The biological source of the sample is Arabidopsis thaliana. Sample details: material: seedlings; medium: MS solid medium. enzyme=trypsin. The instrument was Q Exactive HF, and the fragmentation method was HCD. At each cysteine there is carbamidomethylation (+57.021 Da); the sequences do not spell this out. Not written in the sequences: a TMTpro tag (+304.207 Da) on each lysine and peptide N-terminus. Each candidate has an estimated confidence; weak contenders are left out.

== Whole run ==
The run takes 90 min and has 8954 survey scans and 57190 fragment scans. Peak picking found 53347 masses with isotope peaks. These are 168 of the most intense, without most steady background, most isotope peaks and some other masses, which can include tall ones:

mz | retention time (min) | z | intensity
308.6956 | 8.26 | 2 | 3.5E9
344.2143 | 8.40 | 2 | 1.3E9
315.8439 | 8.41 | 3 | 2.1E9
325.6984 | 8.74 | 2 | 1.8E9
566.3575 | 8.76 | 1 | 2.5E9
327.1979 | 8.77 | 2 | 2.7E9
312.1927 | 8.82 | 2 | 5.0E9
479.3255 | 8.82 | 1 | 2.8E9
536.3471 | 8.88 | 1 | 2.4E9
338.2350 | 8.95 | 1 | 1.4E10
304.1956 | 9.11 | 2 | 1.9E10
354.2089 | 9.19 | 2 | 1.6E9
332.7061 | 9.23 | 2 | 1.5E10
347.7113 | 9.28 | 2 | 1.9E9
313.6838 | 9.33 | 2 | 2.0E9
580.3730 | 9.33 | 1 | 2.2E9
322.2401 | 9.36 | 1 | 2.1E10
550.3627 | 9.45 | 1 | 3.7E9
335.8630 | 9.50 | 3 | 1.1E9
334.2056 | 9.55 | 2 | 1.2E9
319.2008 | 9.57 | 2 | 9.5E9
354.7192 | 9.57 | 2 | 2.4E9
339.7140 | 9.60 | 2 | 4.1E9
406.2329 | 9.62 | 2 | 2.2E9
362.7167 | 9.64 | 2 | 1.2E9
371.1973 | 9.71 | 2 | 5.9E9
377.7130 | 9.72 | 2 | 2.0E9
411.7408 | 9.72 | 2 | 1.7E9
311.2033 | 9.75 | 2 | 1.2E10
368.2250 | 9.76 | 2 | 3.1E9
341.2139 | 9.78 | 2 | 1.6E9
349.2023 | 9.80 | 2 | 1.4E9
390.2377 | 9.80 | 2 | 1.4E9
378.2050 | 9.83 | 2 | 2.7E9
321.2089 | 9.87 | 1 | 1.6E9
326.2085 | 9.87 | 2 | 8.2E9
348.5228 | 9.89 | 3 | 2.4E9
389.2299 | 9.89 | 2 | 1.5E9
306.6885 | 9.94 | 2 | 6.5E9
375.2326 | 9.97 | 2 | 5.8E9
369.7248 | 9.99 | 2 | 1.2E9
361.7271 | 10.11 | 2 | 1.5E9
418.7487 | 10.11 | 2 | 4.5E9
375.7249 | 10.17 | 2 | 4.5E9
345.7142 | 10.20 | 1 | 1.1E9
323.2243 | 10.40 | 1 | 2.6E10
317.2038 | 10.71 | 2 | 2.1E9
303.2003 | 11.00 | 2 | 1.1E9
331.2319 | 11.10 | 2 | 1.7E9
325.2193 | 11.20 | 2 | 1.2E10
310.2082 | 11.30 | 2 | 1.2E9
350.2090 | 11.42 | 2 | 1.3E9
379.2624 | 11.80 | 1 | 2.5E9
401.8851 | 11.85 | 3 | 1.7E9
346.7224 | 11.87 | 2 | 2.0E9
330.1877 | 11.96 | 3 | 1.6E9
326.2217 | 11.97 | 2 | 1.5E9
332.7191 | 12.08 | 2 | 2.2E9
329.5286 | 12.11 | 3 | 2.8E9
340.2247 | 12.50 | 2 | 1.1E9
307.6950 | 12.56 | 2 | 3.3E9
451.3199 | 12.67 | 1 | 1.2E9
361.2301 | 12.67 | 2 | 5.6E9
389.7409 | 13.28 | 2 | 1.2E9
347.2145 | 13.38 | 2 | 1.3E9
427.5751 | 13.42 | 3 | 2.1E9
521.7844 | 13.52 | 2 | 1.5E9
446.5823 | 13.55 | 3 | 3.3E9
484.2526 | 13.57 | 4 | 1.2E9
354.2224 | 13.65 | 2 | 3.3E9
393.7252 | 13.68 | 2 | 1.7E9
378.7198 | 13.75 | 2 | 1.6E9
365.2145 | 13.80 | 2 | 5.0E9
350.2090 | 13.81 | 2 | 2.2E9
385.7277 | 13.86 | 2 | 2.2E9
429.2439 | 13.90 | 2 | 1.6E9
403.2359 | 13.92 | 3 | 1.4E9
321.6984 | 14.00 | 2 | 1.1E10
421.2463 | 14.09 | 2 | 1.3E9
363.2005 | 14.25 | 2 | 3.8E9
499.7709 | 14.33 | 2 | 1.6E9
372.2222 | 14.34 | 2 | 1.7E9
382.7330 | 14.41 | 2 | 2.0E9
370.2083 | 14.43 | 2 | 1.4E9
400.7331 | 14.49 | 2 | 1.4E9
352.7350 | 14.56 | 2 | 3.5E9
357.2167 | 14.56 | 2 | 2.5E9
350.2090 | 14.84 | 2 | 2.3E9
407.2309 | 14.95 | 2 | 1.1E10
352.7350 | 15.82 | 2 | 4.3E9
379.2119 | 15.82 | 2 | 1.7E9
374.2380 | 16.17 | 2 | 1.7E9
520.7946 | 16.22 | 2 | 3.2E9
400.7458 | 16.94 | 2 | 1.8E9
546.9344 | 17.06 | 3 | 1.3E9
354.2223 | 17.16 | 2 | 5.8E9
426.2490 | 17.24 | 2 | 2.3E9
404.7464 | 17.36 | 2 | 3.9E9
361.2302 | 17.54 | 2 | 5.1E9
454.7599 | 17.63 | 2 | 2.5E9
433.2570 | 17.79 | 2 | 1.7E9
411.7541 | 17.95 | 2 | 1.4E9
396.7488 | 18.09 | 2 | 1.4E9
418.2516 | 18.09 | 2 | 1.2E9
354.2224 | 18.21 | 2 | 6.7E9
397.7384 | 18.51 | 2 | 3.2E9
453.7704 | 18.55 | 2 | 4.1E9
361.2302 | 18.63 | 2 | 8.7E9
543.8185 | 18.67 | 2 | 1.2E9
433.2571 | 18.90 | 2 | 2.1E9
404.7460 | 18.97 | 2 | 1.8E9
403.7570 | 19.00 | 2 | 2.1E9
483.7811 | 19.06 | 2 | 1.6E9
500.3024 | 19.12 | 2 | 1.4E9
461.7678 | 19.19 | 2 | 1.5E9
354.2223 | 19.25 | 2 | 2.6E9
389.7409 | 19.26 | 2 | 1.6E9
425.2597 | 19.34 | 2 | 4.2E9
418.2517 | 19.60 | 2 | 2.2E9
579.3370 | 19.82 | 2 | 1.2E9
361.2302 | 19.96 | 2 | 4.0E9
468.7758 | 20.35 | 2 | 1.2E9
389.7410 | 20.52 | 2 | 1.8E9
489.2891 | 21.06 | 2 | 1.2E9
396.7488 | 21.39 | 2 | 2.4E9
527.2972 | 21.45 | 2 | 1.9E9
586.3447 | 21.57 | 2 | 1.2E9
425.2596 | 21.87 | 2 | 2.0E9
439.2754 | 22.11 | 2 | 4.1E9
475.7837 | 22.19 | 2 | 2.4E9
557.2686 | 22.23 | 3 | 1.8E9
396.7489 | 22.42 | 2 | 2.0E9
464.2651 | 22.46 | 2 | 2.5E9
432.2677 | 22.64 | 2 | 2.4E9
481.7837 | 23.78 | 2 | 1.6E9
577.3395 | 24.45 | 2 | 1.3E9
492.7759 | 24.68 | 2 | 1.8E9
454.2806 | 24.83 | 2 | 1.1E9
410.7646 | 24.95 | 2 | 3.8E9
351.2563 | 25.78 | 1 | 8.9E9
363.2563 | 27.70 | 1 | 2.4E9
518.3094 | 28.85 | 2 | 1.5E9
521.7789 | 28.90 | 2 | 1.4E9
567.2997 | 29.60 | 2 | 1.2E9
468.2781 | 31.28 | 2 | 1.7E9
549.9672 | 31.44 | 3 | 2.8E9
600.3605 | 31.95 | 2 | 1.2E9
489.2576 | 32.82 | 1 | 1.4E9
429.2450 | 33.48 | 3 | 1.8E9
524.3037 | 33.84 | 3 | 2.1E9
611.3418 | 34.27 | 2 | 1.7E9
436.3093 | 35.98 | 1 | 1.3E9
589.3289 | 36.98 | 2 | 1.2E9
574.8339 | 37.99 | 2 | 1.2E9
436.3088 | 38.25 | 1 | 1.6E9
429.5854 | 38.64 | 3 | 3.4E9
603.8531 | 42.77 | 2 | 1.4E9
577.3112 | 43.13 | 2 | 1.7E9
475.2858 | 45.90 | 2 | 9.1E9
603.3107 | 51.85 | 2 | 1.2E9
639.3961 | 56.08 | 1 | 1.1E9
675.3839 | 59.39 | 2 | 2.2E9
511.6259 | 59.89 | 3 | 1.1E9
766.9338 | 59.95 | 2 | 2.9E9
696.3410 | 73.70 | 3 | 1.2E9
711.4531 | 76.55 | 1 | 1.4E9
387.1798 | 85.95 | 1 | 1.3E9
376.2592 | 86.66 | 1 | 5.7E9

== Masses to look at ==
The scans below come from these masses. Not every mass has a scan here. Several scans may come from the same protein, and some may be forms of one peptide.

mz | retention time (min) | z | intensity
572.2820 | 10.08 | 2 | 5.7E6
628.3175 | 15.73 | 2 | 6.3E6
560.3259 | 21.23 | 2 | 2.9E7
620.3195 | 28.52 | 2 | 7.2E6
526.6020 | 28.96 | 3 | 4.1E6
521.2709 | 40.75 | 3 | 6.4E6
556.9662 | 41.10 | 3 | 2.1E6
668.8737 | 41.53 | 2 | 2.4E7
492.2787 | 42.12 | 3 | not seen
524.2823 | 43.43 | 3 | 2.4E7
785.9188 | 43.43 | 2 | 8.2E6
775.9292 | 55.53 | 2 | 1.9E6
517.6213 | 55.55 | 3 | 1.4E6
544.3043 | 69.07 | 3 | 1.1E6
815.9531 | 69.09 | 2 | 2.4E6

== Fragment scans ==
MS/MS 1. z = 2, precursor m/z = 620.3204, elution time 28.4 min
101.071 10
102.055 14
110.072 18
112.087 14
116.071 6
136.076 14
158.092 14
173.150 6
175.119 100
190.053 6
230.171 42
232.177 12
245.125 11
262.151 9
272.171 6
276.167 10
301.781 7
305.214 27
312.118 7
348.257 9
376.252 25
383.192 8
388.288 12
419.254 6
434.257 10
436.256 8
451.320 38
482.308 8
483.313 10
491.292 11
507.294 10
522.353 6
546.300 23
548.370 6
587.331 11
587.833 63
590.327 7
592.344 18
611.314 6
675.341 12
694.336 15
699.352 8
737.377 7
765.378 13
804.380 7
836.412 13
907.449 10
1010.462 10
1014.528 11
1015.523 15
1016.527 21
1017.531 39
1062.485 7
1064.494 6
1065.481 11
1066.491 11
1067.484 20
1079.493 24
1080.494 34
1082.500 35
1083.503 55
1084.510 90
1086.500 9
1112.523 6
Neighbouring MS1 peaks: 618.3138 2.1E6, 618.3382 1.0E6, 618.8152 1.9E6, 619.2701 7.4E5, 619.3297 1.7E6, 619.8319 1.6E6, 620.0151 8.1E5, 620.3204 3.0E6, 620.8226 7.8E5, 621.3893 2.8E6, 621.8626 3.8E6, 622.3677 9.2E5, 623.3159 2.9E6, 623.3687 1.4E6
Suggested sequence: MEEAAAASR
Posterior probability: 0.99
Peak identities:
175.119: y1
262.151: y2
546.300: y6
675.341: y7
804.380: y8
436.256: b1
694.336: b3
765.378: b4
836.412: b5
907.449: b6
158.092: y1-NH3
245.125: y2-NH3
737.377: a4
611.314: precursor-H2O^2
102.055: immonium E
112.087: immonium R-NH3
305.214: tag ion

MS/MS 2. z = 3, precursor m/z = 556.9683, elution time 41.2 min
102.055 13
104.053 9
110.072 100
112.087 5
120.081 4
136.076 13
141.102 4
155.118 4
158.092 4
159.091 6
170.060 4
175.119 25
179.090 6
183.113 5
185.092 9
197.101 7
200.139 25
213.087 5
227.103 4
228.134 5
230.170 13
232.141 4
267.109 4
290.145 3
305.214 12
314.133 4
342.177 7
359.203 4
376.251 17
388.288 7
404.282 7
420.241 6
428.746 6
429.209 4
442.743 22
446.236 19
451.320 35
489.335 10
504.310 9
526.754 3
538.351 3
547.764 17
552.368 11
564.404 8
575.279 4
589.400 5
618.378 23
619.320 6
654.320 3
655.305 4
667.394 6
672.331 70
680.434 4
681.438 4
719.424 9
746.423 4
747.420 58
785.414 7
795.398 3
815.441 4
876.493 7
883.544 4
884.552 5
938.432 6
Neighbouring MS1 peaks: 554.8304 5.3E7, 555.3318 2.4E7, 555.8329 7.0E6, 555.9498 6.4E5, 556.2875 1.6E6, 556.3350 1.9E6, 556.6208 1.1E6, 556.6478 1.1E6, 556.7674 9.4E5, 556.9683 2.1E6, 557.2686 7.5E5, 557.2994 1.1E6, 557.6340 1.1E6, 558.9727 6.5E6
Suggested sequence: ALEEHIPESPSR
Posterior probability: 0.99
Peak identities:
175.119: y1
359.203: y3
446.236: y4
575.279: y5
672.331: y6
785.414: y7
376.251: b1
489.335: b2
618.378: b3
747.420: b4
442.743: b5^2
158.092: y1-NH3
342.177: y3-NH3
429.209: y4-NH3
654.320: y6-H2O
655.305: y6-NH3
719.424: a4
185.092: internal SP
227.103: internal PE
267.109: internal EH
314.133: internal PES
102.055: immonium E
110.072: immonium H
112.087: immonium R-NH3
305.214: tag ion

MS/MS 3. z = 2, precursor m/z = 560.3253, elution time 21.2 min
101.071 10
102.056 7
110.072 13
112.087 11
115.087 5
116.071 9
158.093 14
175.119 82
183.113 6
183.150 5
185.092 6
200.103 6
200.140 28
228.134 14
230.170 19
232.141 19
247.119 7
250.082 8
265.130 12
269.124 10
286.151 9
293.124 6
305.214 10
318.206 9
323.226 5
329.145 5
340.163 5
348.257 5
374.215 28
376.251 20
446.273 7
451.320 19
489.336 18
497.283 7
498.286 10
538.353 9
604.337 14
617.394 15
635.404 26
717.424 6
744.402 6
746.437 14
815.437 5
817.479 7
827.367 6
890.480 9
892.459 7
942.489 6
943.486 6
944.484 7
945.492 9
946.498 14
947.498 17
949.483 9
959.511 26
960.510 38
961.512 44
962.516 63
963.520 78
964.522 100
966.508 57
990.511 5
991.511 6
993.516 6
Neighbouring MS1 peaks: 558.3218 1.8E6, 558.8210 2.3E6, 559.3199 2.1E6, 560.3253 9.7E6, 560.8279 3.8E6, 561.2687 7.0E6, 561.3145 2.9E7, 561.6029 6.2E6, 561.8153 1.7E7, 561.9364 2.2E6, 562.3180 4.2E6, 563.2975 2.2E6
Suggested sequence: AIQEAQR
Posterior probability: 0.99
Peak identities:
175.119: y1
374.215: y3
744.402: y6
376.251: b1
489.336: b2
617.394: b3
746.437: b4
817.479: b5
158.093: y1-NH3
286.151: y2-NH3
348.257: a1
329.145: internal QEA
101.071: immonium Q
102.056: immonium E
112.087: immonium R-NH3
305.214: tag ion

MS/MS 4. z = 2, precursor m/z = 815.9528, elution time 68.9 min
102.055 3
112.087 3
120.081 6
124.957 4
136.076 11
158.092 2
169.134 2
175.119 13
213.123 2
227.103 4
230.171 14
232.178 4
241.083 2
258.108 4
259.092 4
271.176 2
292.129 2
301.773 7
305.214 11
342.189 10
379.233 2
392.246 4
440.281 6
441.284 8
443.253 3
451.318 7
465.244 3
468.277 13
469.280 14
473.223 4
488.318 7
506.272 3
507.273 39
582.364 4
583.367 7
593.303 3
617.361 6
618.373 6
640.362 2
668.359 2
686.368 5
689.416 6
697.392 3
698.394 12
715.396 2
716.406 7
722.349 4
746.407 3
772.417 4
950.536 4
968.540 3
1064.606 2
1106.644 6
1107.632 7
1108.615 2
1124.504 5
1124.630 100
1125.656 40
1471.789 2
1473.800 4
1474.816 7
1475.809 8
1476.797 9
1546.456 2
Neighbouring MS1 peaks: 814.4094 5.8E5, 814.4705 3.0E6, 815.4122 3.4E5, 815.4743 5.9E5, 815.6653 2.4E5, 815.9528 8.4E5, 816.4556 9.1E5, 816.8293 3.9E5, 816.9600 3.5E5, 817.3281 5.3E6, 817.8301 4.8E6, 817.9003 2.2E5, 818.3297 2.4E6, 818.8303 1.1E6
Suggested sequence: SDPPAIEESLLR
Posterior probability: 0.99
Peak identities:
175.119: y1
488.318: y4
617.361: y5
746.407: y6
1124.630: y10
392.246: b1
507.273: b2
772.417: b5
158.092: y1-NH3
271.176: y2-NH3
379.233: internal PPAI
443.253: internal ESLL
102.055: immonium E
112.087: immonium R-NH3
305.214: tag ion

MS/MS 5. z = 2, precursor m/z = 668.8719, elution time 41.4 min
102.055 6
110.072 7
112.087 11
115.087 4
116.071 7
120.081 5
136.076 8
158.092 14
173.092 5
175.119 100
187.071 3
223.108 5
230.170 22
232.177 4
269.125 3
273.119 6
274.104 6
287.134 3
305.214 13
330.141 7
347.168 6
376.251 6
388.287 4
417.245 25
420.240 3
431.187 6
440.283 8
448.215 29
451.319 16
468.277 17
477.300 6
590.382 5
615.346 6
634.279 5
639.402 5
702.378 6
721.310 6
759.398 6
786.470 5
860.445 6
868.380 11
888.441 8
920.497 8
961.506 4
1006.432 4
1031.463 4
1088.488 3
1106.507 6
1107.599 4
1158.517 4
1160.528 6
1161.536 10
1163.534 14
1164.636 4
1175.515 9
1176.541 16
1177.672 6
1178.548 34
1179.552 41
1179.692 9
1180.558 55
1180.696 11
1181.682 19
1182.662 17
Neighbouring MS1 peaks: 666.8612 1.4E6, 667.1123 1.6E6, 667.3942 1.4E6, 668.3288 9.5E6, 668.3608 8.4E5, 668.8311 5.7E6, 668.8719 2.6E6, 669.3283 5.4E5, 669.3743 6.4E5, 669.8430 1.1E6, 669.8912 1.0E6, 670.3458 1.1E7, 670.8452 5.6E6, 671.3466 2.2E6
Suggested sequence: ATLQSDIER
Posterior probability: 0.98
Peak identities:
175.119: y1
417.245: y3
860.445: y7
376.251: b1
477.300: b2
590.382: b3
920.497: b6
158.092: y1-NH3
287.134: y2-NH3
102.055: immonium E
112.087: immonium R-NH3
305.214: tag ion
Further peaks fit a co-eluting peptide: YFSGETGDR [z=2] - y3 347.168, y4 448.215, b2 615.346, y6 634.279, b3 702.378, y7 721.310, b4 759.398, y8 868.380, b5 888.441, b8 1161.536

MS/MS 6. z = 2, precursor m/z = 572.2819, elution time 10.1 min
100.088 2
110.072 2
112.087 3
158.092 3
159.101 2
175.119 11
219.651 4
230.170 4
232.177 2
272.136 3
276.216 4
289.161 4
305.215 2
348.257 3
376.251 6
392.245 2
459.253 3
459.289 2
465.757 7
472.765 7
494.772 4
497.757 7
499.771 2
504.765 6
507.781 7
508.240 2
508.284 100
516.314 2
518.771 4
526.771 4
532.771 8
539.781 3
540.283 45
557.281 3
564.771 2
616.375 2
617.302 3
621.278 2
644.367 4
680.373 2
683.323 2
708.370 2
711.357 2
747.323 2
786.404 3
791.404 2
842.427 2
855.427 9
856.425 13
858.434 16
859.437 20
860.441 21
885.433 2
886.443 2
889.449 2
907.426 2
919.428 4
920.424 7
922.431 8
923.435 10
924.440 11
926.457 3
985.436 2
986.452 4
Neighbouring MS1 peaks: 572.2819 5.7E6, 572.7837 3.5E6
Suggested sequence: AM[Oxidation]GQM[Oxidation]NR
Posterior probability: 0.85
Alternatives: anything else - 0.15
Peak identities:
175.119: y1
289.161: y2
621.278: y5
376.251: b1
708.370: b4
158.092: y1-NH3
272.136: y2-NH3
557.281: y5-CH4SO
459.289: b2-CH4SO
516.314: b3-CH4SO
644.367: b4-CH4SO
791.404: b5-CH4SO
348.257: a1
680.373: a4
540.283: precursor-CH4SO^2
112.087: immonium R-NH3
305.215: tag ion

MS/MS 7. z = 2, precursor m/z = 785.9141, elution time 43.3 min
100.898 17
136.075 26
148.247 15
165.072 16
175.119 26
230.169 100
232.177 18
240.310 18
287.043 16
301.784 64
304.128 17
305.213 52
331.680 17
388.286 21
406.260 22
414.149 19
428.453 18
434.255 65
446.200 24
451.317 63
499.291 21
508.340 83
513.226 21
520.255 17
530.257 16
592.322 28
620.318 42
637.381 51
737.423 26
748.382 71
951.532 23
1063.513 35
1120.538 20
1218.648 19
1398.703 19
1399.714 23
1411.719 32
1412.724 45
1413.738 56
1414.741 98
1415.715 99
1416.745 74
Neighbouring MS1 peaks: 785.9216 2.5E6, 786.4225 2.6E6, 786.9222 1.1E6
Suggested sequence: EGEQWEGK
Posterior probability: 0.90
Peak identities:
451.317: y1
508.340: y2
637.381: y3
951.532: y5
434.255: b1
620.318: b3
748.382: b4
1063.513: b6
1120.538: b7
406.260: a1
592.322: a3
305.213: tag ion

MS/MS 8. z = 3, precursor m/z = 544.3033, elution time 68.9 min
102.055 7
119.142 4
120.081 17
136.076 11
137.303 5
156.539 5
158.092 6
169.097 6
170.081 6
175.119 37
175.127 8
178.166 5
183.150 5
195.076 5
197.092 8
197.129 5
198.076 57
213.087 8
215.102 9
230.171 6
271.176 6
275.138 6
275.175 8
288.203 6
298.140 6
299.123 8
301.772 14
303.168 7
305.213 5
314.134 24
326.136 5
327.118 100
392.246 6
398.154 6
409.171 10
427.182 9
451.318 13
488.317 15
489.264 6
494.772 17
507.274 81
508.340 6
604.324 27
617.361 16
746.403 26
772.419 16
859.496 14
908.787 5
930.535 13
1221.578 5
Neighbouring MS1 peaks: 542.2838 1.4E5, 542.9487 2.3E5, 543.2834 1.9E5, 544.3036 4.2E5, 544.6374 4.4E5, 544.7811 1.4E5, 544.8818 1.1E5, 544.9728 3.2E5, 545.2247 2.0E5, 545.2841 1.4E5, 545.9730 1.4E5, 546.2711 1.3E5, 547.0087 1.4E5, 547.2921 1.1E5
Same neutral mass as scan 4, at another charge and at about the same time. The peaks in common include scan 4's b1, b2, b5, y1, y4, y5 and y6.
Suggested sequence: SDPPAIEESLLR
Posterior probability: 0.99
Peak identities:
175.119: y1
288.203: y2
488.317: y4
617.361: y5
746.403: y6
859.496: y7
930.535: y8
392.246: b1
507.274: b2
604.324: b3
772.419: b5
158.092: y1-NH3
271.176: y2-NH3
489.264: b2-H2O
102.055: immonium E
305.213: tag ion

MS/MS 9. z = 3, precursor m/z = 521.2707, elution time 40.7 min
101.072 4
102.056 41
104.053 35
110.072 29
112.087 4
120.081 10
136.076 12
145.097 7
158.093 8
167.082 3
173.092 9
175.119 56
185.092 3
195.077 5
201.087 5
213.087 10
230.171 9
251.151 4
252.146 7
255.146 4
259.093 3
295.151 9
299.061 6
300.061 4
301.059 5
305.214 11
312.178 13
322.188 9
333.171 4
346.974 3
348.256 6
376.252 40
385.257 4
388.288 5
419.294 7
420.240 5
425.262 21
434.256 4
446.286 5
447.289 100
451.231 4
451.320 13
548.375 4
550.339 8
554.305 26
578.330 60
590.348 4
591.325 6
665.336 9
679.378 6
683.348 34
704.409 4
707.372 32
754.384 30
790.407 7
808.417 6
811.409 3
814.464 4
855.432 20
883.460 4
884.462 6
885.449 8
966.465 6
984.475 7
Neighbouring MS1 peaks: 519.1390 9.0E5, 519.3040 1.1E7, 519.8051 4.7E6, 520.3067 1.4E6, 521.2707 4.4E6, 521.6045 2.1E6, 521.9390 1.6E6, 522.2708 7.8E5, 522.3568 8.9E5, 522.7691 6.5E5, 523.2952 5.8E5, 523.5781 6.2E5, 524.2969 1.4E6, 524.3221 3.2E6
Suggested sequence: AAMETAEELHR
Posterior probability: 0.99
Peak identities:
175.119: y1
312.178: y2
425.262: y3
554.305: y4
683.348: y5
754.384: y6
855.432: y7
984.475: y8
376.252: b1
447.289: b2
578.330: b3
707.372: b4
808.417: b5
158.093: y1-NH3
295.151: y2-NH3
665.336: y5-H2O
333.171: y5-H2O^2
966.465: y8-H2O
790.407: b5-H2O
348.256: a1
419.294: a2
550.339: a3
679.378: a4
145.097: internal TA-CO
173.092: internal TA
201.087: internal AE
251.151: internal LH
259.093: internal EE
102.056: immonium E
104.053: immonium M
110.072: immonium H
112.087: immonium R-NH3
305.214: tag ion

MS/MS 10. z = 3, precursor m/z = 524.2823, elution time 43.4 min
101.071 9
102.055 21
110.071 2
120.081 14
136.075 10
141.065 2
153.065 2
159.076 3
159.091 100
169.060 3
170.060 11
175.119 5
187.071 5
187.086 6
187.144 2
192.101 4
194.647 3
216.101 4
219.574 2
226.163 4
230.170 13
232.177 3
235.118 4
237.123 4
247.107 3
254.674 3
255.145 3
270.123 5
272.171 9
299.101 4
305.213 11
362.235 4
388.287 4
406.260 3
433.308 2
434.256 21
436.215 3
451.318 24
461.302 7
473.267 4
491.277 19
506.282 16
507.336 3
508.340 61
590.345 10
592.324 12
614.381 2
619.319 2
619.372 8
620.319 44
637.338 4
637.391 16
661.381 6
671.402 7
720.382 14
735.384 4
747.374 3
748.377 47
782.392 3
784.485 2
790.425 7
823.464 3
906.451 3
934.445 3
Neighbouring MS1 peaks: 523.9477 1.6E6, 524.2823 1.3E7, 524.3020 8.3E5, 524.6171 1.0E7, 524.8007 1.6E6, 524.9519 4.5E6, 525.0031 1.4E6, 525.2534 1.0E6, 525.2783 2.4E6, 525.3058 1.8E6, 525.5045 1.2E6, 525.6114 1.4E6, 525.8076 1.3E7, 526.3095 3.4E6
The same neutral mass as scan 7, in a different charge state and at about the same time. Recurring here: that scan's b1, b3, b4, y1 and y2.
Suggested sequence: EGEQWEGK
Posterior probability: 0.99
Peak identities:
451.318: y1
226.163: y1^2
508.340: y2
254.674: y2^2
823.464: y4
434.256: b1
491.277: b2
620.319: b3
748.377: b4
433.308: y1-H2O
619.372: y3-H2O
473.267: b2-H2O
406.260: a1
592.324: a3
720.382: a4
159.076: internal GE-CO
169.060: internal GE-H2O
187.071: internal GE
101.071: immonium Q
102.055: immonium E
159.091: immonium W
305.213: tag ion
Further peaks fit a co-eluting peptide: GVEAEFEPHPR [z=3] - y1 175.119, y2 272.171, b2 461.302, y4 506.282, b3 590.345, b4 661.381, y6 782.392, b5 790.425

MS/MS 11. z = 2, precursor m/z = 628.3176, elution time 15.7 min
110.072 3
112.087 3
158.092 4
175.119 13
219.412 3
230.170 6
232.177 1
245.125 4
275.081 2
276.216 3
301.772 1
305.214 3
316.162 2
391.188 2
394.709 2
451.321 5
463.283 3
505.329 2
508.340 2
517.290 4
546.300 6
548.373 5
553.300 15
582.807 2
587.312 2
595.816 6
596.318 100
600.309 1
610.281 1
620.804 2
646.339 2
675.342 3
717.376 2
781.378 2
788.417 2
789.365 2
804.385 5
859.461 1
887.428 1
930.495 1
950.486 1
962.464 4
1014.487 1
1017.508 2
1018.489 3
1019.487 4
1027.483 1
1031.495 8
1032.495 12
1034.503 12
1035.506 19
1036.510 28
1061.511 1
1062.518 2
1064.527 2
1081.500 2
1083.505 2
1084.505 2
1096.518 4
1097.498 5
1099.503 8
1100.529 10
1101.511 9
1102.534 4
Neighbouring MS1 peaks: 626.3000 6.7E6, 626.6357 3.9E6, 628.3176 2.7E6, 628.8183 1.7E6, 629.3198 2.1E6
Against scan 1, the neutral mass is about 15.99 Da heavier. Recurring here: that scan's y1, y6, y7 and y8. Shifted by that mass: scan 1's b4 to 781.378.
Suggested sequence: M[Oxidation]EEAAAASR
Posterior probability: 0.90
Peak identities:
175.119: y1
546.300: y6
675.342: y7
804.385: y8
781.378: b4
158.092: y1-NH3
245.125: y2-NH3
316.162: y3-NH3
646.339: b3-CH4SO
717.376: b4-CH4SO
553.300: a2
596.318: precursor-CH4SO^2
112.087: immonium R-NH3
305.214: tag ion

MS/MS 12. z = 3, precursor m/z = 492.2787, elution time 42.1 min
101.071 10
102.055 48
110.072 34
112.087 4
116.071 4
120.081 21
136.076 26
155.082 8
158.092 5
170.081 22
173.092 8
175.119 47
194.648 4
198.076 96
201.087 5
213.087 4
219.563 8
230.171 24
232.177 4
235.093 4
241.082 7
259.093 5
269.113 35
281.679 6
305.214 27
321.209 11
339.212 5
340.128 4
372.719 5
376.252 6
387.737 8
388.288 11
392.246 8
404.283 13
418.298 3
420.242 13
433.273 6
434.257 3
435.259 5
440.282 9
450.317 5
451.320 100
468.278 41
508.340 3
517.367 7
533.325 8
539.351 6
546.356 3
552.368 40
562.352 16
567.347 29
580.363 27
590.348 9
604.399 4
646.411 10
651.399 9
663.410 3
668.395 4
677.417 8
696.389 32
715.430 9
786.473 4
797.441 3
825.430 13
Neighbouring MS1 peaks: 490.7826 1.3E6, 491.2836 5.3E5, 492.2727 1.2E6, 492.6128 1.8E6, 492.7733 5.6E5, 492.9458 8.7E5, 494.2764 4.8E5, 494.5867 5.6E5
Suggested sequence: unknown

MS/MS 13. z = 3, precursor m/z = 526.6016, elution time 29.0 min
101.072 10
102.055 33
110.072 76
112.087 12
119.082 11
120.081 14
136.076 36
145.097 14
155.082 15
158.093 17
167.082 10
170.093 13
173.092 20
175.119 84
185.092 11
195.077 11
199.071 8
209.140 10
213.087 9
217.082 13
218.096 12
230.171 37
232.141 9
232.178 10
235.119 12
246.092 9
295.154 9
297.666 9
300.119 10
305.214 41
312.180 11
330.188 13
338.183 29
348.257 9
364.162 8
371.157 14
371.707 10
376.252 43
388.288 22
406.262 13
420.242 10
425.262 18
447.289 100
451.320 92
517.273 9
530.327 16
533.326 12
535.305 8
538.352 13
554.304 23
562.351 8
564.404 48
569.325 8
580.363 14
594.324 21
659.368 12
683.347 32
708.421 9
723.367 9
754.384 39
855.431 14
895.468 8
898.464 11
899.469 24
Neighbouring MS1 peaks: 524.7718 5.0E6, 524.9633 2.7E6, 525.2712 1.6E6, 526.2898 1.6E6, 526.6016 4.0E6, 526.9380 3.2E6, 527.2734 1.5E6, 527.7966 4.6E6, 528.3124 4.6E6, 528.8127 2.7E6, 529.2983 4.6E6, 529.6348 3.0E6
Relative to scan 9, this peptide measures about 15.99 Da heavier. Recurring here: that scan's b2, y1, y2, y3, y4, y5, y6 and y7. Shifted by that mass: that scan's b3 to 594.324, b4 to 723.367.
Suggested sequence: AAM[Oxidation]ETAEELHR
Posterior probability: 0.99
Peak identities:
175.119: y1
312.180: y2
425.262: y3
554.304: y4
683.347: y5
754.384: y6
855.431: y7
376.252: b1
447.289: b2
594.324: b3
723.367: b4
158.093: y1-NH3
295.154: y2-NH3
530.327: b3-CH4SO
659.368: b4-CH4SO
348.257: a1
102.055: immonium E
110.072: immonium H
112.087: immonium R-NH3
305.214: tag ion

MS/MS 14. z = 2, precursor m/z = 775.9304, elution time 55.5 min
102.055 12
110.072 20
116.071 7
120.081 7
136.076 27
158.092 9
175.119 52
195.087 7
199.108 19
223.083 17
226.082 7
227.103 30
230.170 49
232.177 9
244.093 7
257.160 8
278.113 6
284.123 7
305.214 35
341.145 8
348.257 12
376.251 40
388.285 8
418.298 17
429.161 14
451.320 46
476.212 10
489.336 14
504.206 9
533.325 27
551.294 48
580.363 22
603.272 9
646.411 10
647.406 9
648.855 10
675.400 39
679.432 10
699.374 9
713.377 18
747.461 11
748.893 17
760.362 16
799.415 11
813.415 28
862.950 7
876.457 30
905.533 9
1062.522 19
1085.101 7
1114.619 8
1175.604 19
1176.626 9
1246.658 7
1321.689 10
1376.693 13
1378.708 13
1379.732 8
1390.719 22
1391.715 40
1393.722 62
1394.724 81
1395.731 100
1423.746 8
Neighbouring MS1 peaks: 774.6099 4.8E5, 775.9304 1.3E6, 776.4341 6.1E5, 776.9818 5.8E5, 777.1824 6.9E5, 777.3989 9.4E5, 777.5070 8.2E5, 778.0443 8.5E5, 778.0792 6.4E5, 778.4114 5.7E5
Suggested sequence: ALGEVPEGGYVR
Posterior probability: 0.99
Peak identities:
175.119: y1
551.294: y5
876.457: y8
1062.522: y10
1175.604: y11
376.251: b1
489.336: b2
675.400: b4
158.092: y1-NH3
257.160: y2-NH3
760.362: y7-NH3
348.257: a1
647.406: a4
226.082: internal EGG-H2O
244.093: internal EGG
278.113: internal GGY
284.123: internal PEG
341.145: internal PEGG
504.206: internal PEGGY
102.055: immonium E
136.076: immonium Y
305.214: tag ion

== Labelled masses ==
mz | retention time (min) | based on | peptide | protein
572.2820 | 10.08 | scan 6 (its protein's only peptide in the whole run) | AM[Oxidation]GQM[Oxidation]NR | VPS2.1 (rests on one peptide)
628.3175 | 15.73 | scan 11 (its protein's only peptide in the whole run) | M[Oxidation]EEAAAASR | T7N9.21 (Q9LFX3) (rests on one peptide)
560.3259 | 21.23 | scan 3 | AIQEAQR | Translation initiation factor eIF2B subunit delta (A0A654G655)
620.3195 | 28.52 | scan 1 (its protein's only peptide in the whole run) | MEEAAAASR | T7N9.21 (Q9LFX3) (rests on one peptide)
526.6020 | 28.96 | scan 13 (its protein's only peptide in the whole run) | AAM[Oxidation]ETAEELHR | hypothetical protein (A0A178WKP3) (rests on one peptide)
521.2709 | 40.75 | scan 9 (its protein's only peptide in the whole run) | AAMETAEELHR | hypothetical protein (A0A178WKP3) (rests on one peptide)
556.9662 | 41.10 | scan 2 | ALEEHIPESPSR | ELP1
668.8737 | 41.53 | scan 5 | ATLQSDIER | Translation initiation factor eIF2B subunit delta (A0A654G655)
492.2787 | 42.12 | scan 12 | unknown | -
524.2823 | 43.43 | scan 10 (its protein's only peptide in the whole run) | EGEQWEGK | SEC13B (rests on one peptide)
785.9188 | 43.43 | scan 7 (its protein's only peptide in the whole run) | EGEQWEGK | SEC13B (rests on one peptide)
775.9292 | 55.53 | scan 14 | ALGEVPEGGYVR | ELP1
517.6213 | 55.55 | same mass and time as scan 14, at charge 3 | ALGEVPEGGYVR | ELP1
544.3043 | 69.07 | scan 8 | SDPPAIEESLLR | ELP1
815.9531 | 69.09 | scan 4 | SDPPAIEESLLR | ELP1

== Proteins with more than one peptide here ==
- Scans 2, 4, 8 and 14: 3 peptides of Elongator complex protein 1 (ELP1, Q9FNA4). These scans cover residues 154-165, 816-827 and 838-849 of its 1319 residues.
- Scans 3 and 5: 2 peptides of Translation initiation factor eIF2B subunit delta (At5g38640, A0A654G655). These scans cover residues 189-195 and 412-420 of its 642 residues.